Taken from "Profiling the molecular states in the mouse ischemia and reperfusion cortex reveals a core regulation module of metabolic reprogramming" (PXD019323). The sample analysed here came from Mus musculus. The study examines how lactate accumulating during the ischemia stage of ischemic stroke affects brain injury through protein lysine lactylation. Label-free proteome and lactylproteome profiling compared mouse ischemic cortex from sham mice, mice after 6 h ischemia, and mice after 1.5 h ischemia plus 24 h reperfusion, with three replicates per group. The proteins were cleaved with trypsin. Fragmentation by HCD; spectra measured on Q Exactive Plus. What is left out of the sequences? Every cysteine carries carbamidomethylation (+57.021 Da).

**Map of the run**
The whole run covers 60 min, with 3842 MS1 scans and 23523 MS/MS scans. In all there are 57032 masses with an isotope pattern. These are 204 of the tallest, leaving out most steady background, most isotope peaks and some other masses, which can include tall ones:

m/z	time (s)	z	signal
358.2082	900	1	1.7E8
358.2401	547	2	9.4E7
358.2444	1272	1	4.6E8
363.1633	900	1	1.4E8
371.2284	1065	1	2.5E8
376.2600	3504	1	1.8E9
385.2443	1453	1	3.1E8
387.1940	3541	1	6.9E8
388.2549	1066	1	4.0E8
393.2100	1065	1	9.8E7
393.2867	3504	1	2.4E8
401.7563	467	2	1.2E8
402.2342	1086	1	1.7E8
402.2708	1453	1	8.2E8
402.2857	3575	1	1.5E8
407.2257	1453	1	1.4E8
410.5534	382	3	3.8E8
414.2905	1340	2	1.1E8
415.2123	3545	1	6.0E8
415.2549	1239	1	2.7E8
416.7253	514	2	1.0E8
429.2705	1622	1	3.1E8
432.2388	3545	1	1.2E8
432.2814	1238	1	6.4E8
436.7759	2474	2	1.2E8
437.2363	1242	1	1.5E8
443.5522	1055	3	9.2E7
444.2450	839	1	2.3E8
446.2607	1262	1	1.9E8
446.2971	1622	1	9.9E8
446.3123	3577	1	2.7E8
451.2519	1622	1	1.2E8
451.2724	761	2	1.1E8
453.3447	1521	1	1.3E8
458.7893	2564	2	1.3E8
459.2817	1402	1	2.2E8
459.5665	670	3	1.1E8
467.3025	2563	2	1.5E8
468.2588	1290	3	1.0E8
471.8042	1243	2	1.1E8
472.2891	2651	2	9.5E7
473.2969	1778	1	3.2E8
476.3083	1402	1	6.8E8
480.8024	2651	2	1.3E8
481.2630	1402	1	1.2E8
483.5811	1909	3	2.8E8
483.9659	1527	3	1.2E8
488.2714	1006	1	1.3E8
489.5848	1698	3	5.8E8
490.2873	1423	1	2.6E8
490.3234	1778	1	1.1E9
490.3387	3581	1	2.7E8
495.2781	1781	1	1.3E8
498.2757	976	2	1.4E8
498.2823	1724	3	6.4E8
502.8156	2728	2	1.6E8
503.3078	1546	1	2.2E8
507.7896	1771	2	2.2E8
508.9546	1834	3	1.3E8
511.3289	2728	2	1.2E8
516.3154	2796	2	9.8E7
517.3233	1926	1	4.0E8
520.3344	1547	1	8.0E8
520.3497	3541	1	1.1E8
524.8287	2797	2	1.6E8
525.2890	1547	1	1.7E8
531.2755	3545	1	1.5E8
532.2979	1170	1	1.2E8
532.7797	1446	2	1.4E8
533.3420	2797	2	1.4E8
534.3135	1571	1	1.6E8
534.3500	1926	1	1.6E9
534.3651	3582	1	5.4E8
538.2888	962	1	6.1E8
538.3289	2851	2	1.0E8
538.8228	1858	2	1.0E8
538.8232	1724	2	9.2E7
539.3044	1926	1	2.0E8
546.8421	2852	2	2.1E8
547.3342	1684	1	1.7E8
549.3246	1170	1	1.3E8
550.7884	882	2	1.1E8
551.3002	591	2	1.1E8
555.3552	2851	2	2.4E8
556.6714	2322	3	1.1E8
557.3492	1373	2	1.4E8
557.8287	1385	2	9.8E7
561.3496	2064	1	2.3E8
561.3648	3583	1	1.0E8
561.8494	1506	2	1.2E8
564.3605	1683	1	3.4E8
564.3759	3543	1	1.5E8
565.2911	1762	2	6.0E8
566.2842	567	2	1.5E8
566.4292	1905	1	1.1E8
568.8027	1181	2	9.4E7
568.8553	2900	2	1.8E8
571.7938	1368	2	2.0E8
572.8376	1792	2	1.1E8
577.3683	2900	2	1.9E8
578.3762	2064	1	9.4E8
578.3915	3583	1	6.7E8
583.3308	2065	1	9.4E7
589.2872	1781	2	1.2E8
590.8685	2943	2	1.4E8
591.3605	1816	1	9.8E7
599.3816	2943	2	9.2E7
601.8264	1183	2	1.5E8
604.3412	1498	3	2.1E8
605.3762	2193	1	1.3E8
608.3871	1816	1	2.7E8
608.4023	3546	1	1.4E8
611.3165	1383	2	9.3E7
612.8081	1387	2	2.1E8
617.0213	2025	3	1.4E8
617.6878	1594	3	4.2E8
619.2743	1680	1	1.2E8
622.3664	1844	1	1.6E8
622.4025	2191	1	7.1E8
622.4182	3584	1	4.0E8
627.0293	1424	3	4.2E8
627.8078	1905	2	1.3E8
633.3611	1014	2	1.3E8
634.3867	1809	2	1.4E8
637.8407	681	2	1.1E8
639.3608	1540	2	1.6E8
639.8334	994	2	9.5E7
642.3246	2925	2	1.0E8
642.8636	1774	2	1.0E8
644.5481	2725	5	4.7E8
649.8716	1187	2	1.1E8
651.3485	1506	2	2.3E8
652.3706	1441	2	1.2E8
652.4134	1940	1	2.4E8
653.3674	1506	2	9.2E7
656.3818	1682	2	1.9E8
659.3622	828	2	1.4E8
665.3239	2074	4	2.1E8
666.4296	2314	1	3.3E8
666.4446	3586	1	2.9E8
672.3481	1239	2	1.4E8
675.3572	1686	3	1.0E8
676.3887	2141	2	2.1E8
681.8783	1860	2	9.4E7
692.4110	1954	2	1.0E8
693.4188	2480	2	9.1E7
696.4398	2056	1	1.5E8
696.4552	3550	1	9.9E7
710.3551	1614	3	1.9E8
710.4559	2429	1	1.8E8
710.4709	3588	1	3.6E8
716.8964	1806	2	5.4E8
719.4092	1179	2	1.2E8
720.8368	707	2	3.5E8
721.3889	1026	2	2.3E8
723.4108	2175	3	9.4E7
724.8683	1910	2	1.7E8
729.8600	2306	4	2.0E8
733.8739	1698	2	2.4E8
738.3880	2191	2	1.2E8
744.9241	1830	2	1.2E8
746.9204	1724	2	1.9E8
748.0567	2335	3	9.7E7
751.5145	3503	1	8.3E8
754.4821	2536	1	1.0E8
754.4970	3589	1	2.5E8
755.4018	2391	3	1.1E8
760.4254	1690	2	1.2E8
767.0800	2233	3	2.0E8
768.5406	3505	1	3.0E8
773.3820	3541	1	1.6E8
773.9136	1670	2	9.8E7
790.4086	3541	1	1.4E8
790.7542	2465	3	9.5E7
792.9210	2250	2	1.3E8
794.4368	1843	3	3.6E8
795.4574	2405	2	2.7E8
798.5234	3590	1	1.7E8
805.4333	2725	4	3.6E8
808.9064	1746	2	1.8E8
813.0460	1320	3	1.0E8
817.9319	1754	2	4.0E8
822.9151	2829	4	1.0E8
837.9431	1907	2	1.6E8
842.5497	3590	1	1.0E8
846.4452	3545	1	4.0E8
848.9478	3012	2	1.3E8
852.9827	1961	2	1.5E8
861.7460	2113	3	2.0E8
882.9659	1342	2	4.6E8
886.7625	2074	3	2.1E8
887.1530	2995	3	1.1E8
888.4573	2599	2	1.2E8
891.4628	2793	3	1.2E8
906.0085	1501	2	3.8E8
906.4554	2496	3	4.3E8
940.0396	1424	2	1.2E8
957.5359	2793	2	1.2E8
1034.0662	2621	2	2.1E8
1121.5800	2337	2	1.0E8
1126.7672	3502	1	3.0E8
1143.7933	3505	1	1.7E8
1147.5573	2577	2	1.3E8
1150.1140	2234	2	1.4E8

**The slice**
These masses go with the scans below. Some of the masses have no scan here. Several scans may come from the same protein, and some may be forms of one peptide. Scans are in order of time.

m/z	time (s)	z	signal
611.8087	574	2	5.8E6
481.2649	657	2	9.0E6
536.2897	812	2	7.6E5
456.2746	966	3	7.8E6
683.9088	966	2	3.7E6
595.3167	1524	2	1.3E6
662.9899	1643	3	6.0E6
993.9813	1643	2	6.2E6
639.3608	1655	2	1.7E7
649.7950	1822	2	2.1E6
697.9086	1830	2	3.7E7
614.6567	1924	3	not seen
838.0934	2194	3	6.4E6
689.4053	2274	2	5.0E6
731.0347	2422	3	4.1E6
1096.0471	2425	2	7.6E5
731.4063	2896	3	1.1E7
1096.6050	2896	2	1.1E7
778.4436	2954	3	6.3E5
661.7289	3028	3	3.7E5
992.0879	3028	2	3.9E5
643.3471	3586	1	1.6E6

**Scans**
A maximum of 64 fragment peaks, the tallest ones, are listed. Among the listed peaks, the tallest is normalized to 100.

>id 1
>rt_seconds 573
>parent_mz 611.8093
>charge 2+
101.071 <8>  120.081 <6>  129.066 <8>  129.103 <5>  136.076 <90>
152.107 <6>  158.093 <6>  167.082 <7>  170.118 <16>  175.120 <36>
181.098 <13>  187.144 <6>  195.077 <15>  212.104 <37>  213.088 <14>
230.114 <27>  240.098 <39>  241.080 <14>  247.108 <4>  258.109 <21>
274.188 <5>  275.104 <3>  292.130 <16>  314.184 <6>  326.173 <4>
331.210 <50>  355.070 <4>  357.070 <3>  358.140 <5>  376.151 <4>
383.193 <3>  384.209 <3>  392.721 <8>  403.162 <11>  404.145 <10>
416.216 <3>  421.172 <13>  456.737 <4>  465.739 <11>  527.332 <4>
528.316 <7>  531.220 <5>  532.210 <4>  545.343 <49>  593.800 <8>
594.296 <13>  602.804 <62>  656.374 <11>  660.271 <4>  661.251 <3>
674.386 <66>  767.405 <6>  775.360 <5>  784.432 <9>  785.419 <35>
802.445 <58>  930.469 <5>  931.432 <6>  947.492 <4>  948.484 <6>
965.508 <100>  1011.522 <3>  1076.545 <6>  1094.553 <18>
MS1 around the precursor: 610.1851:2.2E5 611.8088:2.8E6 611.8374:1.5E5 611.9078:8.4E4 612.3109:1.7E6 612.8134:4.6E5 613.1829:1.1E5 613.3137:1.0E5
Proposed peptide: QEYQEK(+86.04)GVR [fairly confident]
Source protein: Actin-related protein 2 (Actr2, P61161)
Ions assigned: {"a(1)": 101.071, "immonium Y": 136.076, "y(1)-NH3": 158.093, "y(1)": 175.120, "a(2)": 230.114, "b(2)-H2O": 240.098, "b(2)-NH3": 241.080, "b(2)": 258.109, "y(2)": 274.188, "internal YQ": 292.130, "y(3)-NH3": 314.184, "y(3)": 331.210, "y(6)-H2O^2": 392.721, "b(3)-H2O": 403.162, "b(3)-NH3": 404.145, "b(3)": 421.172, "y(4)-H2O": 527.332, "y(4)-NH3": 528.316, "b(4)-H2O": 531.220, "b(4)-NH3": 532.210, "y(4)": 545.343, "p-H2O^2": 602.804, "y(5)-H2O": 656.374, "b(5)-H2O": 660.271, "b(5)-NH3": 661.251, "y(5)": 674.386, "y(6)-H2O": 784.432, "y(6)-NH3": 785.419, "y(6)": 802.445, "y(7)-H2O": 947.492, "y(7)-NH3": 948.484, "y(7)": 965.508, "y(8)-H2O": 1076.545, "y(8)": 1094.553}

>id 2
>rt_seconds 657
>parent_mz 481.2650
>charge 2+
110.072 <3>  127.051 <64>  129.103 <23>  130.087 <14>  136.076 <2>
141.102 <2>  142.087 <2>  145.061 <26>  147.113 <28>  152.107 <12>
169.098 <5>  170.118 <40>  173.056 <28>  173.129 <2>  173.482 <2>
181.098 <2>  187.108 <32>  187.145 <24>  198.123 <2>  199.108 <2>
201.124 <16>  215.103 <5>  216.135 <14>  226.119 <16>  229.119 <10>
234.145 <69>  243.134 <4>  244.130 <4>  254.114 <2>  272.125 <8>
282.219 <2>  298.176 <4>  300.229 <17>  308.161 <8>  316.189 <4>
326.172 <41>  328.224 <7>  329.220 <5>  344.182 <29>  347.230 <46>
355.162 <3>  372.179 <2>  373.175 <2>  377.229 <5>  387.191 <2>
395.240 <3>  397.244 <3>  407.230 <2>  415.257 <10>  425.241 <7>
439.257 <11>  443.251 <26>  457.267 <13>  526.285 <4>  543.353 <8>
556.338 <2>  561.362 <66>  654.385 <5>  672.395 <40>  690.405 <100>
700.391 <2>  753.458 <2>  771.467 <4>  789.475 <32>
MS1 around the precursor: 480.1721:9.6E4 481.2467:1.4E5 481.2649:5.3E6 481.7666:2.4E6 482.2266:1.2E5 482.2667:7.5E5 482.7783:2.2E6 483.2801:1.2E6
Proposed peptide: GDVEK(+86.04)LSK [fairly confident]
Source protein: Actin-related protein 2 (Actr2, P61161)
Ions assigned: {"y(1)-H2O": 129.103, "y(1)-NH3": 130.087, "a(2)": 145.061, "y(1)": 147.113, "b(2)": 173.056, "internal LS-CO": 173.129, "internal DV-CO": 187.108, "internal LS": 201.124, "internal DV": 215.103, "y(2)-H2O": 216.135, "internal VE": 229.119, "y(2)": 234.145, "a(3)": 244.130, "b(3)-H2O": 254.114, "b(3)": 272.125, "internal K(+86.04)L-CO": 300.229, "internal EK(+86.04)-CO": 316.189, "internal EK(+86.04)-H2O": 326.172, "internal K(+86.04)L": 328.224, "y(3)-H2O": 329.220, "internal EK(+86.04)": 344.182, "y(3)": 347.230, "y(6)^2": 395.240, "internal K(+86.04)LS-H2O": 397.244, "internal K(+86.04)LS": 415.257, "internal VEK(+86.04)-H2O": 425.241, "internal EK(+86.04)L-H2O": 439.257, "internal VEK(+86.04)": 443.251, "internal EK(+86.04)L": 457.267, "y(4)-H2O": 543.353, "internal VEK(+86.04)L": 556.338, "y(4)": 561.362, "y(5)-H2O": 672.395, "y(5)": 690.405, "y(6)-H2O": 771.467, "y(6)": 789.475}

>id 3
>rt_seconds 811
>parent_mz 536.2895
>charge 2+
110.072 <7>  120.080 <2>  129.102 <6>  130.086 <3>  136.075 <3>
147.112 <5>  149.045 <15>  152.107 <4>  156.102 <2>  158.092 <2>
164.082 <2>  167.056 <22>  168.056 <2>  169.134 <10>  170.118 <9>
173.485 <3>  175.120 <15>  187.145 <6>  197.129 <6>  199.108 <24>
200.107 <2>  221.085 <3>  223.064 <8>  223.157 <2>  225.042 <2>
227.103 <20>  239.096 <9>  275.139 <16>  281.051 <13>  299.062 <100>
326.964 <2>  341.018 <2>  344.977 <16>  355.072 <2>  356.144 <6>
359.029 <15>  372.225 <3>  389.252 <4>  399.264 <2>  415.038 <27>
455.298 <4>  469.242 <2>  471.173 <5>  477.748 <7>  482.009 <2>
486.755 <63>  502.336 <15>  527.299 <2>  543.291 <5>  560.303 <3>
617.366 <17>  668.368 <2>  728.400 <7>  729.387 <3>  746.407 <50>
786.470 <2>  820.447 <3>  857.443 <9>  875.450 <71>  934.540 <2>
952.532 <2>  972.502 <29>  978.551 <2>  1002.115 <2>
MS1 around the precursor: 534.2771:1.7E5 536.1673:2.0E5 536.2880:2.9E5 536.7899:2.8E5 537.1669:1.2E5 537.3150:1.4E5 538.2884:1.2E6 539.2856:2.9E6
Proposed peptide: VPEEDLK(+86.04)R [fairly confident]
Source protein: T-complex protein 1 subunit eta (Cct7, P80313)
Ions assigned: {"y(1)-NH3": 158.092, "a(2)": 169.134, "y(1)": 175.120, "b(2)": 197.129, "internal PE-CO": 199.108, "internal PE": 227.103, "internal PEE": 356.144, "y(2)-NH3": 372.225, "y(2)": 389.252, "internal PEED": 471.173, "y(7)-H2O^2": 477.748, "y(7)^2": 486.755, "y(3)": 502.336, "y(4)": 617.366, "y(5)-H2O": 728.400, "y(5)-NH3": 729.387, "y(5)": 746.407, "y(6)-H2O": 857.443, "y(6)": 875.450, "y(7)": 972.502}

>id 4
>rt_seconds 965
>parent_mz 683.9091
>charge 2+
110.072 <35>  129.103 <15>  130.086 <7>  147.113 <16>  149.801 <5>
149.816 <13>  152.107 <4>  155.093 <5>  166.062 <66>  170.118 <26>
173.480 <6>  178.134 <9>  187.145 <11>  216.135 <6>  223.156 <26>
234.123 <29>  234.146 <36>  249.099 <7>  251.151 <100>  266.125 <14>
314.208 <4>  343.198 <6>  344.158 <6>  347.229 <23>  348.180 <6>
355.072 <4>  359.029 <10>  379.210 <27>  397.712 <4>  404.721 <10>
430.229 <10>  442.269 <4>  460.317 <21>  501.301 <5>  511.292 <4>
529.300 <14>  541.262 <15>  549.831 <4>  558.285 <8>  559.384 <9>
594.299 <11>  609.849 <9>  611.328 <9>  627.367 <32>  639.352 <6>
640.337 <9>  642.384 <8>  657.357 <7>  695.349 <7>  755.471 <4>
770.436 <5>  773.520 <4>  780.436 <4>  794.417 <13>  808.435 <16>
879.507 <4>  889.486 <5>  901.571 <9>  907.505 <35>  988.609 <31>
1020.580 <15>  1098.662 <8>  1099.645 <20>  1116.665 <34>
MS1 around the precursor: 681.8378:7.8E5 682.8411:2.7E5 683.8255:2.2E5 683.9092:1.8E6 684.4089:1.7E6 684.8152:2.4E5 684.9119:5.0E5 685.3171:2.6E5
Proposed peptide: IHQSGAK(+86.04)VILSK [fairly confident]
Source protein: T-complex protein 1 subunit eta (Cct7, P80313)
Ions assigned: {"immonium H": 110.072, "y(1)-H2O": 129.103, "y(1)-NH3": 130.086, "y(1)": 147.113, "y(2)-H2O": 216.135, "a(2)": 223.156, "y(2)": 234.146, "b(2)": 251.151, "internal HQ": 266.125, "internal K(+86.04)V": 314.208, "internal GAK(+86.04)": 343.198, "internal QSGA": 344.158, "y(3)": 347.229, "b(3)": 379.210, "b(7)^2": 404.721, "internal SGAK(+86.04)": 430.229, "internal GAK(+86.04)V": 442.269, "y(4)": 460.317, "y(10)-H2O^2": 549.831, "y(5)": 559.384, "b(6)": 594.299, "y(11)^2": 627.367, "y(6)": 773.520, "a(7)": 780.436, "b(7)": 808.435, "a(8)": 879.507, "b(8)-H2O": 889.486, "y(8)": 901.571, "b(8)": 907.505, "y(9)": 988.609, "b(9)": 1020.580, "y(10)-H2O": 1098.662, "y(10)-NH3": 1099.645, "y(10)": 1116.665}

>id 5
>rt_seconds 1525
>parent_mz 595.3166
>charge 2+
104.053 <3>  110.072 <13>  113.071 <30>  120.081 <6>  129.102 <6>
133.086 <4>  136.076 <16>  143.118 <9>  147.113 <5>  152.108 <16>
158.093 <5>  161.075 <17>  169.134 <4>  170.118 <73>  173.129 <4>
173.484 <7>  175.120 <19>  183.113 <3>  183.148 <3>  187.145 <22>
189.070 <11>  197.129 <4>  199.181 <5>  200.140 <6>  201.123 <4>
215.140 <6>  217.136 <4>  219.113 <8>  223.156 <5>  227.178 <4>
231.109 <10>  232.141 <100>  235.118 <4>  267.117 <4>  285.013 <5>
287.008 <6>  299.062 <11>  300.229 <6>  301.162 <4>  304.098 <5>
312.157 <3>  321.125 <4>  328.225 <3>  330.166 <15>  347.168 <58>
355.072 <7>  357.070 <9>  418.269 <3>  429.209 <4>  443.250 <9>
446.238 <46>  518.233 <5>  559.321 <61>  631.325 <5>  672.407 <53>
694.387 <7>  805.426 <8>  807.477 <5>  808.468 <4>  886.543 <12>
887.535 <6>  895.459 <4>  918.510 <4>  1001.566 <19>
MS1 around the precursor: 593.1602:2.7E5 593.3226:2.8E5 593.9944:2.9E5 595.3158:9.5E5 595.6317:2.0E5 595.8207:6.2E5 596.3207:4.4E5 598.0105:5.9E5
Proposed peptide: GMDK(+86.04)LIVDGR [fairly confident]
Source protein: T-complex protein 1 subunit eta (Cct7, P80313)
Ions assigned: {"immonium M": 104.053, "y(1)-NH3": 158.093, "a(2)": 161.075, "y(1)": 175.120, "b(2)": 189.070, "internal LI-CO": 199.181, "internal LI": 227.178, "y(2)": 232.141, "internal K(+86.04)L-CO": 300.229, "b(3)": 304.098, "internal K(+86.04)L": 328.225, "internal DK(+86.04)": 330.166, "y(3)": 347.168, "y(4)-NH3": 429.209, "internal DK(+86.04)L": 443.250, "y(4)": 446.238, "b(4)": 518.233, "y(5)": 559.321, "y(6)": 672.407, "y(7)": 886.543, "y(8)": 1001.566}

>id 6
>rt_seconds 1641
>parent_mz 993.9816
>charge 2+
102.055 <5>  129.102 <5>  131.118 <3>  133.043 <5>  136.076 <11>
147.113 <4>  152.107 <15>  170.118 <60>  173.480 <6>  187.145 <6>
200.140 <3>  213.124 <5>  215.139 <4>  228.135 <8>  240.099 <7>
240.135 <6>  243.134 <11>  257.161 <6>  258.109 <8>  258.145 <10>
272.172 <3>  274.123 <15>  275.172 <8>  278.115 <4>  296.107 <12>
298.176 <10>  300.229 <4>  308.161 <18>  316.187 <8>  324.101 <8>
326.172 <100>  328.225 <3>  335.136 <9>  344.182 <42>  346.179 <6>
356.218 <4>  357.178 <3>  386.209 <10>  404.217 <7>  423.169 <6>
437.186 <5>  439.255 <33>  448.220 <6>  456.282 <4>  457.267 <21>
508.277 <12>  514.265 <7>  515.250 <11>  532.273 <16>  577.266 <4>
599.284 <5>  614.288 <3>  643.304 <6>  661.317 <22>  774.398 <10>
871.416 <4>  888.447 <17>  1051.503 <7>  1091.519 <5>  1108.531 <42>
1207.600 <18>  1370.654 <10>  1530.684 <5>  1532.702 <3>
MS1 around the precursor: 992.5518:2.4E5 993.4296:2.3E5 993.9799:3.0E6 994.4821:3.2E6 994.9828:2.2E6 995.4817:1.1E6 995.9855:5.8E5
Proposed peptide: EK(+86.04)LCYVGYNIEQEQK [fairly confident]
Source protein: Actin-related protein 2 (Actr2, P61161)
Ions assigned: {"a(1)": 102.055, "y(1)-H2O": 129.102, "immonium C(cam)": 133.043, "immonium Y": 136.076, "y(1)": 147.113, "internal NI-CO": 200.140, "internal IE-CO": 215.139, "internal NI": 228.135, "internal EQ-H2O": 240.099, "internal IE": 243.134, "y(2)-H2O": 257.161, "internal EQ": 258.109, "y(2)-NH3": 258.145, "internal LC": 274.123, "y(2)": 275.172, "internal YN": 278.115, "internal CY-CO": 296.107, "internal K(+86.04)L-CO": 300.229, "a(2)": 316.187, "internal CY": 324.101, "b(2)-H2O": 326.172, "internal K(+86.04)L": 328.225, "internal GYN": 335.136, "b(2)": 344.182, "internal NIE": 357.178, "y(3)-H2O": 386.209, "y(3)": 404.217, "internal CYV": 423.169, "internal LCY": 437.186, "b(3)-H2O": 439.255, "internal GYNI": 448.220, "b(3)": 457.267, "y(4)-H2O": 514.265, "y(4)-NH3": 515.250, "y(4)": 532.273, "b(4)-H2O": 599.284, "y(5)-H2O": 643.304, "y(5)": 661.317, "y(6)": 774.398, "y(7)-NH3": 871.416, "y(7)": 888.447, "y(8)": 1051.503, "y(9)-NH3": 1091.519, "y(9)": 1108.531, "y(10)": 1207.600, "y(11)": 1370.654, "y(12)": 1530.684}

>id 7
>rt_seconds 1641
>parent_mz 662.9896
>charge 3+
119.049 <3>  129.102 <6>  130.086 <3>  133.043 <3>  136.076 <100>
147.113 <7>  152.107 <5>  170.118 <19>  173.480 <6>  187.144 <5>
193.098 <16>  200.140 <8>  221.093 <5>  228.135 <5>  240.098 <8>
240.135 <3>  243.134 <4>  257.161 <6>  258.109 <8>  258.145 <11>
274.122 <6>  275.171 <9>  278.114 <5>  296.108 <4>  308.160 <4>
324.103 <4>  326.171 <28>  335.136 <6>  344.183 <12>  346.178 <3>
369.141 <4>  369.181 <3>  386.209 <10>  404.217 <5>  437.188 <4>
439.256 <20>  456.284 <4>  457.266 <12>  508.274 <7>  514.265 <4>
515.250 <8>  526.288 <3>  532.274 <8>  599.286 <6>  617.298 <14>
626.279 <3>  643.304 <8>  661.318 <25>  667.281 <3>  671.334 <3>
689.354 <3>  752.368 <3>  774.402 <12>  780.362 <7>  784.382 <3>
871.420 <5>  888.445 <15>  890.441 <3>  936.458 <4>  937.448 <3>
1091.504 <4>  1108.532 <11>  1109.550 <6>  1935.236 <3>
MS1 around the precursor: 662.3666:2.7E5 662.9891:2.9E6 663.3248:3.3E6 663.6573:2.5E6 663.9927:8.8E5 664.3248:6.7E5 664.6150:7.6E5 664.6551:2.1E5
Same neutral mass as scan 6, at another charge and at about the same time. Shared peaks include that scan's y(1), y(2), y(3), y(4), y(5), y(6), y(7) and y(9).
Proposed peptide: EK(+86.04)LCYVGYNIEQEQK [fairly confident]
Source protein: Actin-related protein 2 (Actr2, P61161)
Ions assigned: {"y(1)-H2O": 129.102, "y(1)-NH3": 130.086, "immonium C(cam)": 133.043, "immonium Y": 136.076, "y(1)": 147.113, "internal GY-CO": 193.098, "internal NI-CO": 200.140, "internal GY": 221.093, "internal NI": 228.135, "internal EQ-H2O": 240.098, "internal IE": 243.134, "y(2)-H2O": 257.161, "internal EQ": 258.109, "y(2)-NH3": 258.145, "internal LC": 274.122, "y(2)": 275.171, "internal YN": 278.114, "internal CY-CO": 296.108, "internal CY": 324.103, "b(2)-H2O": 326.171, "internal GYN": 335.136, "b(2)": 344.183, "y(3)": 404.217, "internal LCY": 437.188, "b(3)-H2O": 439.256, "b(3)": 457.266, "y(4)-H2O": 514.265, "y(4)-NH3": 515.250, "y(4)": 532.274, "b(4)-H2O": 599.286, "b(4)": 617.298, "y(5)-H2O": 643.304, "y(5)": 661.318, "a(5)": 752.368, "y(6)": 774.402, "b(5)": 780.362, "y(7)-NH3": 871.420, "y(7)": 888.445, "b(7)": 936.458, "y(9)-NH3": 1091.504, "y(9)": 1108.532}

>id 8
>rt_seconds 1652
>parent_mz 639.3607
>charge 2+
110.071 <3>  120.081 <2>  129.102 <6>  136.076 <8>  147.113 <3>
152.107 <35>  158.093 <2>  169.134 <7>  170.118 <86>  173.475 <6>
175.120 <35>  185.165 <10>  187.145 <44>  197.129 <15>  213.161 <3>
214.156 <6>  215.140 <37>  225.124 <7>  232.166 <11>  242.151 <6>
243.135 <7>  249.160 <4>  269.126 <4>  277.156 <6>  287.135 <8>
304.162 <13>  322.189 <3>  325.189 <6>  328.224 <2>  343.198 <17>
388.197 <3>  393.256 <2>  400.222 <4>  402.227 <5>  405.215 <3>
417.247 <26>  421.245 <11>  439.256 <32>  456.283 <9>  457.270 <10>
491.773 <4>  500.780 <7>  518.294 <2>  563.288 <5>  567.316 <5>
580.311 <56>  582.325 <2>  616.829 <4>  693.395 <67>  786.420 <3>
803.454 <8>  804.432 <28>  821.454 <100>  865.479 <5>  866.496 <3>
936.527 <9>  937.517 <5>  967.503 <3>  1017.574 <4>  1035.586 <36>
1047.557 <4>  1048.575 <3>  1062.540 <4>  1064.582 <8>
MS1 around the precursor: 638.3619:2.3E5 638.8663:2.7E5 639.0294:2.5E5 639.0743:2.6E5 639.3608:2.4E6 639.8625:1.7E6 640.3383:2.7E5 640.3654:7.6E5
Proposed peptide: ELK(+86.04)QLYLER [fairly confident]
Source protein: Actin-related protein 2 (Actr2, P61161)
Ions assigned: {"immonium Y": 136.076, "y(1)-NH3": 158.093, "y(1)": 175.120, "internal QL-CO": 214.156, "a(2)": 215.140, "b(2)-H2O": 225.124, "internal QL": 242.151, "b(2)": 243.135, "internal LY-CO": 249.160, "internal LY": 277.156, "y(2)-NH3": 287.135, "y(2)": 304.162, "internal LK(+86.04)": 328.224, "internal K(+86.04)Q": 343.198, "y(3)-NH3": 400.222, "y(6)-H2O^2": 402.227, "internal QLY": 405.215, "y(3)": 417.247, "b(3)-H2O": 439.256, "internal LK(+86.04)Q": 456.283, "b(3)": 457.270, "y(7)^2": 518.294, "y(4)-NH3": 563.288, "b(4)-H2O": 567.316, "y(4)": 580.311, "y(5)": 693.395, "y(6)-NH3": 804.432, "y(6)": 821.454, "y(7)-H2O": 1017.574, "y(7)": 1035.586}

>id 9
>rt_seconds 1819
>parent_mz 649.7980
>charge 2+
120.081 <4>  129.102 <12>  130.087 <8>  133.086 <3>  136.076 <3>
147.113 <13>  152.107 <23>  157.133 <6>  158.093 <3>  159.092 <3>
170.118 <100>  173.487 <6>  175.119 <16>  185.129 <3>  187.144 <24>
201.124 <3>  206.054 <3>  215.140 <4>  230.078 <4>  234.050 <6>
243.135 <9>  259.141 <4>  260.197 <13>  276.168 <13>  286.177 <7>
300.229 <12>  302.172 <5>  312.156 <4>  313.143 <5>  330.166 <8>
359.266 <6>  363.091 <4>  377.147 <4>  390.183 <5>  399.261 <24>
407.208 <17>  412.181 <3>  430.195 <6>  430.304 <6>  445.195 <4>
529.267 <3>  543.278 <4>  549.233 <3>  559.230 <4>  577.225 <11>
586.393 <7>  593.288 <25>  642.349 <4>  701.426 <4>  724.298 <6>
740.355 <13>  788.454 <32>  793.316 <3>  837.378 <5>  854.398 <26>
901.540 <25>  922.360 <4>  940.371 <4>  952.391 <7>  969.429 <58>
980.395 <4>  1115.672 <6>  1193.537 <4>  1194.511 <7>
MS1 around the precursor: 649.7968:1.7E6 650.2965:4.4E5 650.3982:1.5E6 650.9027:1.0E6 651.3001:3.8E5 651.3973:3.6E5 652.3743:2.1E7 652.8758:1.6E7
Proposed peptide: DK(+86.04)DNFWMTR [fairly confident]
Source protein: Actin-related protein 2 (Actr2, P61161)
Ions assigned: {"immonium F": 120.081, "y(1)-NH3": 158.093, "immonium W": 159.092, "y(1)": 175.119, "y(2)-NH3": 259.141, "y(2)": 276.168, "a(2)": 302.172, "b(2)-H2O": 312.156, "b(2)-NH3": 313.143, "b(2)": 330.166, "internal DNF": 377.147, "y(3)-NH3": 390.183, "y(3)": 407.208, "b(3)": 445.195, "b(4)": 559.230, "y(4)": 593.288, "y(5)": 740.355, "y(6)-NH3": 837.378, "y(6)": 854.398, "y(7)-NH3": 952.391, "y(7)": 969.429}

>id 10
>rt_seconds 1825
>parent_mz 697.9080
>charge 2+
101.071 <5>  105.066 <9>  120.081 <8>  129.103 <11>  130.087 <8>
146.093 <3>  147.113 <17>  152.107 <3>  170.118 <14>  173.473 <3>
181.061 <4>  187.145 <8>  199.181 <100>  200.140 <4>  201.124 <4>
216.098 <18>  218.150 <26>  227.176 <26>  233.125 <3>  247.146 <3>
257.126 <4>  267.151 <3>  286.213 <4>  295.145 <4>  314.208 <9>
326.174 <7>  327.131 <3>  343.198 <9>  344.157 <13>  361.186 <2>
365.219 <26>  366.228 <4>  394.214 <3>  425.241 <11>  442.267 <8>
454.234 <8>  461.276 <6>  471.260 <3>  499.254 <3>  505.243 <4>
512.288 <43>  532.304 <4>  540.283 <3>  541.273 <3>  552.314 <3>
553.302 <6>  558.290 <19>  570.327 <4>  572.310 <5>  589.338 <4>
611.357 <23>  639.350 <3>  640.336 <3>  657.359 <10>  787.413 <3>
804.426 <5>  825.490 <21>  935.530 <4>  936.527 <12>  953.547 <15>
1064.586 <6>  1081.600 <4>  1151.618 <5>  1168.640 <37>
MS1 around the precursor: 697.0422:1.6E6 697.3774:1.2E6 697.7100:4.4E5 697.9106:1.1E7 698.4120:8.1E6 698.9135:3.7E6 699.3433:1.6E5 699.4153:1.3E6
Proposed peptide: LISQQK(+86.04)VFFAK [fairly confident]
Source protein: T-complex protein 1 subunit eta (Cct7, P80313)
Ions assigned: {"immonium Q": 101.071, "immonium F": 120.081, "y(1)-H2O": 129.103, "y(1)-NH3": 130.087, "y(1)": 147.113, "a(2)": 199.181, "y(2)-H2O": 200.140, "y(2)-NH3": 201.124, "internal SQ": 216.098, "y(2)": 218.150, "b(2)": 227.176, "internal VF": 247.146, "internal QQ": 257.126, "internal FF-CO": 267.151, "a(3)": 286.213, "internal FF": 295.145, "b(3)": 314.208, "internal QK(+86.04)": 343.198, "internal SQQ": 344.157, "y(3)": 365.219, "internal VFF": 394.214, "b(4)-NH3": 425.241, "b(4)": 442.267, "internal K(+86.04)VF": 461.276, "internal QQK(+86.04)": 471.260, "y(4)": 512.288, "b(5)-H2O": 552.314, "b(5)-NH3": 553.302, "internal SQQK(+86.04)": 558.290, "b(5)": 570.327, "b(9)^2": 589.338, "y(5)": 611.357, "y(6)": 825.490, "y(7)-NH3": 936.527, "y(7)": 953.547, "y(8)-NH3": 1064.586, "y(8)": 1081.600, "y(9)-NH3": 1151.618, "y(9)": 1168.640}

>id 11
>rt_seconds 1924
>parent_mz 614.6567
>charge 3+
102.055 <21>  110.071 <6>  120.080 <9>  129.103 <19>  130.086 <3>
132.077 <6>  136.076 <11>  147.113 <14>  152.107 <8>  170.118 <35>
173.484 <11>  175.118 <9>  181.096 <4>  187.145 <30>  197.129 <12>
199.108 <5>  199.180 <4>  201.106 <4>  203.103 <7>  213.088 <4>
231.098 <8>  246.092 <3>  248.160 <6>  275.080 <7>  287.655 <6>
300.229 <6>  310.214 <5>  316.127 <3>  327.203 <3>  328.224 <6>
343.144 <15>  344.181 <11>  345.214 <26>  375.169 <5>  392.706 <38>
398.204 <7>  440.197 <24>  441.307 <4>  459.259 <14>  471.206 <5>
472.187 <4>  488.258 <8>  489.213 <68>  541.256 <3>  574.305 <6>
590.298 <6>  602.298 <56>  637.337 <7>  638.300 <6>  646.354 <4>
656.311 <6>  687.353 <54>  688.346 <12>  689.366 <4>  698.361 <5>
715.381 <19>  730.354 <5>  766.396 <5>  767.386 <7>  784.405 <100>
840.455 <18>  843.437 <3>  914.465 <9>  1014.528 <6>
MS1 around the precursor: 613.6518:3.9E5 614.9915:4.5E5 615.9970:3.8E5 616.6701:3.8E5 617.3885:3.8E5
Proposed peptide: NCK(+86.04)ILLTEPPMNPTK [fairly confident]
Source protein: Actin-related protein 2 (Actr2, P61161)
Ions assigned: {"immonium E": 102.055, "y(1)-H2O": 129.103, "y(1)-NH3": 130.086, "y(1)": 147.113, "internal PT-H2O": 181.096, "internal PT": 199.108, "internal TE-CO": 203.103, "internal TE-H2O": 213.088, "internal TE": 231.098, "internal MN": 246.092, "y(2)": 248.160, "b(2)": 275.080, "internal K(+86.04)I-CO": 300.229, "y(3)-H2O": 327.203, "internal K(+86.04)I": 328.224, "internal PMN": 343.144, "y(6)^2": 344.181, "y(3)": 345.214, "internal CK(+86.04)": 375.169, "y(7)^2": 392.706, "internal PPMN": 440.197, "internal K(+86.04)IL": 441.307, "y(4)": 459.259, "b(3)-H2O": 471.206, "b(3)-NH3": 472.187, "internal CK(+86.04)I": 488.258, "b(3)": 489.213, "a(4)": 574.305, "y(5)": 590.298, "b(4)": 602.298, "internal PPMNPT": 638.300, "y(6)": 687.353, "b(5)-NH3": 698.361, "b(5)": 715.381, "y(7)-H2O": 766.396, "y(7)-NH3": 767.386, "y(7)": 784.405}

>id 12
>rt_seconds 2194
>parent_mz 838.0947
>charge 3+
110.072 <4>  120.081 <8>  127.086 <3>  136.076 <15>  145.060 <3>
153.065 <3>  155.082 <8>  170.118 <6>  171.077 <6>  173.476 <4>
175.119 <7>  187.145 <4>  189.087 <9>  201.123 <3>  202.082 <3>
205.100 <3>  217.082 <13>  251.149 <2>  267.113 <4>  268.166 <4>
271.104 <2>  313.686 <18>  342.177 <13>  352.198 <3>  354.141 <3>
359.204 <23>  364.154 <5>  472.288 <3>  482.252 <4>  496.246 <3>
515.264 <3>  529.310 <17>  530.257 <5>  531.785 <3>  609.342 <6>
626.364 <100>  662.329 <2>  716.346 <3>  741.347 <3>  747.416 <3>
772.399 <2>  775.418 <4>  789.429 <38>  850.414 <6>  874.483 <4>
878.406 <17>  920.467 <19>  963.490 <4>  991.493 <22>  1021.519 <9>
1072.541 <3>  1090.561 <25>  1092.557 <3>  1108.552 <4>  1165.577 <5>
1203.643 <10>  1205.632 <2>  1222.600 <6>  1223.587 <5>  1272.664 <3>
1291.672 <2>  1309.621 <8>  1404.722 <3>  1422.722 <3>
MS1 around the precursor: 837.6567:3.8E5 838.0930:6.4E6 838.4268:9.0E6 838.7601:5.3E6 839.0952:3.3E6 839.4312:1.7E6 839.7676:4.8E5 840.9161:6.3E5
Proposed peptide: SEFYK(+86.04)HIVLSGGSTMYPGLPSR [fairly confident]
Source protein: Actin-related protein 2 (Actr2, P61161)
Ions assigned: {"immonium H": 110.072, "immonium F": 120.081, "internal PG-CO": 127.086, "immonium Y": 136.076, "internal SG": 145.060, "internal PG": 155.082, "y(1)": 175.119, "a(2)": 189.087, "internal LS": 201.123, "internal SGG": 202.082, "b(2)": 217.082, "internal HI": 251.149, "internal PGL": 268.166, "y(6)^2": 313.686, "y(3)-NH3": 342.177, "internal K(+86.04)H": 352.198, "y(3)": 359.204, "b(3)": 364.154, "y(4)": 472.288, "b(7)^2": 496.246, "internal YK(+86.04)H": 515.264, "y(5)": 529.310, "y(6)-NH3": 609.342, "y(6)": 626.364, "internal FYK(+86.04)H": 662.329, "b(5)": 741.347, "y(7)-NH3": 772.399, "y(7)": 789.429, "a(6)": 850.414, "b(6)": 878.406, "y(8)": 920.467, "a(7)": 963.490, "b(7)": 991.493, "y(9)": 1021.519, "b(8)-H2O": 1072.541, "b(8)": 1090.561, "y(10)": 1108.552, "y(11)": 1165.577, "b(9)": 1203.643, "y(12)": 1222.600, "b(10)-H2O": 1272.664, "y(13)": 1309.621, "b(12)": 1404.722, "y(14)": 1422.722}

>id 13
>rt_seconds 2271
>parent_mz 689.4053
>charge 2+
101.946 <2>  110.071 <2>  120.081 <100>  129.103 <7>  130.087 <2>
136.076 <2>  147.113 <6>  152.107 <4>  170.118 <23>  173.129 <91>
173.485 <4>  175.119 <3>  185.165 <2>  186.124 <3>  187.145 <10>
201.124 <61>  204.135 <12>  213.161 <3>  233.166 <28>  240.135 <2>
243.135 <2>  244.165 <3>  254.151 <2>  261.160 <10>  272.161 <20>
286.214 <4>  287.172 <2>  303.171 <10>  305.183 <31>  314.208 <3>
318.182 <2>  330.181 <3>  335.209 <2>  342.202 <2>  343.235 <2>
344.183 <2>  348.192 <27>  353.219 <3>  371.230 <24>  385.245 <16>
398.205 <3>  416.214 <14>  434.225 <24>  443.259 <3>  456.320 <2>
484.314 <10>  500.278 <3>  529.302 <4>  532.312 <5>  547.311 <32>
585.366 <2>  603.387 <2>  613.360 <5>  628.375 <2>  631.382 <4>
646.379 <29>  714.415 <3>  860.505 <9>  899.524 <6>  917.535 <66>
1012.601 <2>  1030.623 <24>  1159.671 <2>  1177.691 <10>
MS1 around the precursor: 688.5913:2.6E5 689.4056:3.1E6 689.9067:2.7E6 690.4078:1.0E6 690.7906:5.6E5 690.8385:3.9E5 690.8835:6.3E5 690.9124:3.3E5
Proposed peptide: SLFLGK(+86.04)VIETGK [fairly confident]
Source protein: Contactin-associated protein-like 2 (Cntnap2, Q9CPW0)
Ions assigned: {"immonium F": 120.081, "y(1)-H2O": 129.103, "y(1)-NH3": 130.087, "y(1)": 147.113, "a(2)": 173.129, "internal VI-CO": 185.165, "y(2)-H2O": 186.124, "b(2)": 201.124, "y(2)": 204.135, "internal VI": 213.161, "internal LF-CO": 233.166, "internal IE": 243.135, "internal GK(+86.04)-CO": 244.165, "internal LF": 261.160, "internal GK(+86.04)": 272.161, "internal K(+86.04)V-CO": 286.214, "y(3)-H2O": 287.172, "y(3)": 305.183, "internal K(+86.04)V": 314.208, "internal FLG": 318.182, "b(3)-H2O": 330.181, "internal VIE": 342.202, "internal IET": 344.183, "b(3)": 348.192, "internal GK(+86.04)V": 371.230, "internal LGK(+86.04)": 385.245, "y(4)-H2O": 416.214, "y(4)": 434.225, "internal LGK(+86.04)V": 484.314, "y(5)-H2O": 529.302, "internal FLGK(+86.04)": 532.312, "y(5)": 547.311, "y(6)-H2O": 628.375, "y(6)": 646.379, "b(6)-H2O": 714.415, "y(7)": 860.505, "y(8)-H2O": 899.524, "y(8)": 917.535, "y(9)-H2O": 1012.601, "y(9)": 1030.623, "y(10)-H2O": 1159.671, "y(10)": 1177.691}

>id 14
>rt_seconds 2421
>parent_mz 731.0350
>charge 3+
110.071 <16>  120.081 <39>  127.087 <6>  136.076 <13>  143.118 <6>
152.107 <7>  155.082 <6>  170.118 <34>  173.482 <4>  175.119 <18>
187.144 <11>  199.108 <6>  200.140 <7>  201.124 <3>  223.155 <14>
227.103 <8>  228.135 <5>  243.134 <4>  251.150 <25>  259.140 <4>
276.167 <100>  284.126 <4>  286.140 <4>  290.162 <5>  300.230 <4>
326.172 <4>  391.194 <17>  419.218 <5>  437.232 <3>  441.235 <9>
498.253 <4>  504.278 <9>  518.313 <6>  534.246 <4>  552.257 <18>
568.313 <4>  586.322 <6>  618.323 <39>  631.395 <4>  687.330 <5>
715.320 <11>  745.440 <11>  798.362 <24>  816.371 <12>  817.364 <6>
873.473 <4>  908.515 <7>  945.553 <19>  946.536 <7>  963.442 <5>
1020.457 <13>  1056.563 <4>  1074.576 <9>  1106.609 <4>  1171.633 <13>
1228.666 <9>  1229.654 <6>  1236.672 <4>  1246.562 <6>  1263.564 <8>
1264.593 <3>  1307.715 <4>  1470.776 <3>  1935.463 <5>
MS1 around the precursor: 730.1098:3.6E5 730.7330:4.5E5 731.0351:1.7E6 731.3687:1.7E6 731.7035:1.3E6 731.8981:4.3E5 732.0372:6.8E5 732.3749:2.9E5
Proposed peptide: HLWDYTFGPEK(+86.04)LNIDTR [fairly confident]
Source protein: Actin-related protein 2 (Actr2, P61161)
Ions assigned: {"immonium H": 110.071, "immonium F": 120.081, "internal GP-CO": 127.087, "immonium Y": 136.076, "internal GP": 155.082, "y(1)": 175.119, "internal PE-CO": 199.108, "internal LN-CO": 200.140, "a(2)": 223.155, "internal PE": 227.103, "internal LN": 228.135, "b(2)": 251.150, "y(2)-NH3": 259.140, "y(2)": 276.167, "internal GPE": 284.126, "y(3)": 391.194, "b(3)-H2O": 419.218, "b(3)": 437.232, "internal PEK(+86.04)": 441.235, "internal GPEK(+86.04)": 498.253, "y(4)": 504.278, "b(4)-H2O": 534.246, "b(4)": 552.257, "y(9)^2": 586.322, "y(5)": 618.323, "a(5)": 687.330, "b(5)": 715.320, "b(6)-H2O": 798.362, "b(6)": 816.371, "b(7)": 963.442, "b(8)": 1020.457, "y(8)-H2O": 1056.563, "y(8)": 1074.576, "y(9)": 1171.633, "y(10)": 1228.666, "b(10)": 1246.562}

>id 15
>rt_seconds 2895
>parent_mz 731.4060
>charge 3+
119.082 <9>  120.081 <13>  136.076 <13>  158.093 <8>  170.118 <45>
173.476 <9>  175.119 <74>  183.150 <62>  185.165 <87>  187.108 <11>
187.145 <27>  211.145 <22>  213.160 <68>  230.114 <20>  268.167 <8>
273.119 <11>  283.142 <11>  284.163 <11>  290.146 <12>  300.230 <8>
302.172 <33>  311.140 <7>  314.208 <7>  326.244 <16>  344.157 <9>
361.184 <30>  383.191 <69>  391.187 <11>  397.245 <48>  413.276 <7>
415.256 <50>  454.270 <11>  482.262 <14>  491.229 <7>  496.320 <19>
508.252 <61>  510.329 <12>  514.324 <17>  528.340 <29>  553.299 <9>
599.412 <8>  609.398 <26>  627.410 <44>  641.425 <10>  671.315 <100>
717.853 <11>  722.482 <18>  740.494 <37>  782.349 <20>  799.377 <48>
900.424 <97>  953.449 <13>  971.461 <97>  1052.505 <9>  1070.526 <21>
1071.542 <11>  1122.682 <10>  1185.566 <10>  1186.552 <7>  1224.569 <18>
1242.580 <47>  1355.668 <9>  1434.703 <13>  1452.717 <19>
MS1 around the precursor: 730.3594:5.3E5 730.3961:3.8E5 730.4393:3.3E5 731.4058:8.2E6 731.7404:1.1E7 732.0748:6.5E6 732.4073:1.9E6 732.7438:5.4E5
Proposed peptide: VILSK(+86.04)LPIGDVATQYFADR [fairly confident]
Source protein: T-complex protein 1 subunit eta (Cct7, P80313)
Ions assigned: {"immonium F": 120.081, "immonium Y": 136.076, "y(1)-NH3": 158.093, "y(1)": 175.119, "internal LP-CO": 183.150, "a(2)": 185.165, "internal LP": 211.145, "b(2)": 213.160, "internal TQ": 230.114, "internal PIG": 268.167, "y(2)-NH3": 273.119, "internal SK(+86.04)-H2O": 284.163, "y(2)": 290.146, "internal SK(+86.04)": 302.172, "internal YF": 311.140, "b(5)^2": 314.208, "b(3)": 326.244, "y(3)-NH3": 344.157, "y(3)": 361.184, "internal PIGD": 383.191, "y(6)-H2O^2": 391.187, "internal LSK(+86.04)-H2O": 397.245, "b(4)": 413.276, "internal LSK(+86.04)": 415.256, "internal PIGDV": 482.262, "y(4)-NH3": 491.229, "y(4)": 508.252, "internal ILSK(+86.04)": 528.340, "internal PIGDVA": 553.299, "a(5)": 599.412, "b(5)-H2O": 609.398, "b(5)": 627.410, "y(5)": 671.315, "y(13)-H2O^2": 717.853, "b(6)-H2O": 722.482, "b(6)": 740.494, "y(6)-NH3": 782.349, "y(6)": 799.377, "y(7)": 900.424, "y(8)-H2O": 953.449, "y(8)": 971.461, "y(9)": 1070.526, "b(10)": 1122.682, "y(10)": 1185.566, "y(11)-H2O": 1224.569, "y(11)": 1242.580, "y(12)": 1355.668, "y(13)-H2O": 1434.703, "y(13)": 1452.717}

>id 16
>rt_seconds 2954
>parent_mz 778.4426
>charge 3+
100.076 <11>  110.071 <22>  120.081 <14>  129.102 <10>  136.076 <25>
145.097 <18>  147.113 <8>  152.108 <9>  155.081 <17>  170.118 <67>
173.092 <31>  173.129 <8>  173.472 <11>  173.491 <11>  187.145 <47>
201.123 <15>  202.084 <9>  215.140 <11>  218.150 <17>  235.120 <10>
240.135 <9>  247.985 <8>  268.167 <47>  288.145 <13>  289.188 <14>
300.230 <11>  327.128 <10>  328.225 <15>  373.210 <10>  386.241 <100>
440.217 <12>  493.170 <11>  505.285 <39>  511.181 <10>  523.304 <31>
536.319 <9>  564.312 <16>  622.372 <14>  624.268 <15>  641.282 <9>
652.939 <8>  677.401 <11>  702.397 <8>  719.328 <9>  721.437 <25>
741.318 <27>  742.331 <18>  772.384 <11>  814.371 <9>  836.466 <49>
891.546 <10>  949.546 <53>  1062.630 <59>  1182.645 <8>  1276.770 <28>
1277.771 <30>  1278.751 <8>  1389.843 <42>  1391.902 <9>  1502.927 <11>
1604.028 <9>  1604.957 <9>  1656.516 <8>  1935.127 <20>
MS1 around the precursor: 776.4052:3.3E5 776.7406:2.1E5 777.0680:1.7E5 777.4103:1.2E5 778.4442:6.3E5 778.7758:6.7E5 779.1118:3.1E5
Proposed peptide: ATISNDGATILK(+86.04)LLDVVHPAAK [fairly confident]
Source protein: T-complex protein 1 subunit eta (Cct7, P80313)
Ions assigned: {"immonium H": 110.071, "y(1)-H2O": 129.102, "y(3)^2": 145.097, "y(1)": 147.113, "b(2)-H2O": 155.081, "b(2)": 173.092, "internal TI-CO": 187.145, "y(2)-NH3": 201.123, "internal SN": 202.084, "internal TI": 215.140, "y(2)": 218.150, "internal HP": 235.120, "internal PAA": 240.135, "b(3)-H2O": 268.167, "y(3)": 289.188, "internal LK(+86.04)-CO": 300.230, "internal LK(+86.04)": 328.225, "b(4)": 373.210, "y(4)": 386.241, "y(5)": 523.304, "y(6)": 622.372, "b(7)-H2O": 641.282, "y(7)": 721.437, "y(8)": 836.466, "y(9)": 949.546, "y(10)": 1062.630, "y(11)": 1276.770, "y(11) M+1": 1277.771, "y(12)": 1389.843, "y(13)": 1502.927}

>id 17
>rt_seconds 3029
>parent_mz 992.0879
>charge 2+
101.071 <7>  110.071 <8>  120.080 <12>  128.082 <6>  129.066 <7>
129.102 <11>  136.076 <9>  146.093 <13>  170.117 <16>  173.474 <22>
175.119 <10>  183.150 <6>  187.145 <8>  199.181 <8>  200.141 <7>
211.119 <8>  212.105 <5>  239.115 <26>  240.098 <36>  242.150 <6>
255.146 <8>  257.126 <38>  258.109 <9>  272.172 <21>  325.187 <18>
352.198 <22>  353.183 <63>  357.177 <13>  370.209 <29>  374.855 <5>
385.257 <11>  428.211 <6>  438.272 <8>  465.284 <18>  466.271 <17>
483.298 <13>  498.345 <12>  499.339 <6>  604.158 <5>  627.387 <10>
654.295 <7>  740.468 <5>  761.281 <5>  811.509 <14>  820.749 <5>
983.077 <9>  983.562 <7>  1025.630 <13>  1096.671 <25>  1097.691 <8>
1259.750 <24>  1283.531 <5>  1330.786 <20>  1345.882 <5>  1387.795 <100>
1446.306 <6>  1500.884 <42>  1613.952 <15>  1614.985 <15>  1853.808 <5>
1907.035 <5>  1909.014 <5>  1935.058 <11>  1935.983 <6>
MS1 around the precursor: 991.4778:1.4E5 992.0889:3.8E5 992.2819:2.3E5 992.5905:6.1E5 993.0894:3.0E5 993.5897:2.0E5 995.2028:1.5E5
Proposed peptide: QQLLIGAYAK(+86.04)ALEIIPR [fairly confident]
Source protein: T-complex protein 1 subunit eta (Cct7, P80313)
Ions assigned: {"a(1)": 101.071, "internal GA": 129.066, "immonium Y": 136.076, "y(1)": 175.119, "b(2)-H2O": 239.115, "b(2)-NH3": 240.098, "internal QL": 242.150, "y(2)-NH3": 255.146, "b(2)": 257.126, "y(2)": 272.172, "b(3)-H2O": 352.198, "b(3)-NH3": 353.183, "b(3)": 370.209, "y(3)": 385.257, "b(4)-H2O": 465.284, "b(4)-NH3": 466.271, "b(4)": 483.298, "y(4)": 498.345, "y(5)": 627.387, "y(6)": 740.468, "y(7)": 811.509, "p-H2O^2": 983.077, "p-NH3^2": 983.562, "y(8)": 1025.630, "y(9)": 1096.671, "y(10)": 1259.750, "y(11)": 1330.786, "y(12)": 1387.795, "y(13)": 1500.884, "y(14)": 1613.952}

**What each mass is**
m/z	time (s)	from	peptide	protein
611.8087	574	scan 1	QEYQEK(+86.04)GVR	Actr2
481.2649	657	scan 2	GDVEK(+86.04)LSK	Actr2
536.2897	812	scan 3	VPEEDLK(+86.04)R	Cct7
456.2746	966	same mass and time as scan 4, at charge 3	IHQSGAK(+86.04)VILSK	Cct7
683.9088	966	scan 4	IHQSGAK(+86.04)VILSK	Cct7
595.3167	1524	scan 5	GMDK(+86.04)LIVDGR	Cct7
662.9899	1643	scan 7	EK(+86.04)LCYVGYNIEQEQK	Actr2
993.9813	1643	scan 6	EK(+86.04)LCYVGYNIEQEQK	Actr2
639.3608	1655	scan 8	ELK(+86.04)QLYLER	Actr2
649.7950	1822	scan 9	DK(+86.04)DNFWMTR	Actr2
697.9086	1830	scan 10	LISQQK(+86.04)VFFAK	Cct7
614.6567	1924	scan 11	NCK(+86.04)ILLTEPPMNPTK	Actr2
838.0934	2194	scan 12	SEFYK(+86.04)HIVLSGGSTMYPGLPSR	Actr2
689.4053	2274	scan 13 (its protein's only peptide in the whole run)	SLFLGK(+86.04)VIETGK	Cntnap2 (rests on one peptide)
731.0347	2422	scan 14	HLWDYTFGPEK(+86.04)LNIDTR	Actr2
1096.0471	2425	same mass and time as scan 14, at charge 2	HLWDYTFGPEK(+86.04)LNIDTR	Actr2
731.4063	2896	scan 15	VILSK(+86.04)LPIGDVATQYFADR	Cct7
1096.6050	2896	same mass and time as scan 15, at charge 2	VILSK(+86.04)LPIGDVATQYFADR	Cct7
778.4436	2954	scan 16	ATISNDGATILK(+86.04)LLDVVHPAAK	Cct7
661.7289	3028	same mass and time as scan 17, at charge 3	QQLLIGAYAK(+86.04)ALEIIPR	Cct7
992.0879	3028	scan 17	QQLLIGAYAK(+86.04)ALEIIPR	Cct7
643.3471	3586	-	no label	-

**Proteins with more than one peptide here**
- Scans 1, 2, 6, 7, 8, 9, 11, 12 and 14: 8 peptides of Actin-related protein 2 (Actr2, P61161). These scans cover residues 87-118, 218-232, 295-316, 320-328, 332-339 and 367-384 of its 394 residues.
- Scans 3, 4, 5, 10, 15, 16 and 17: 7 peptides of T-complex protein 1 subunit eta (Cct7, P80313). These scans cover residues 44-53, 56-77, 167-177, 281-306, 314-321 and 431-447 of its 544 residues.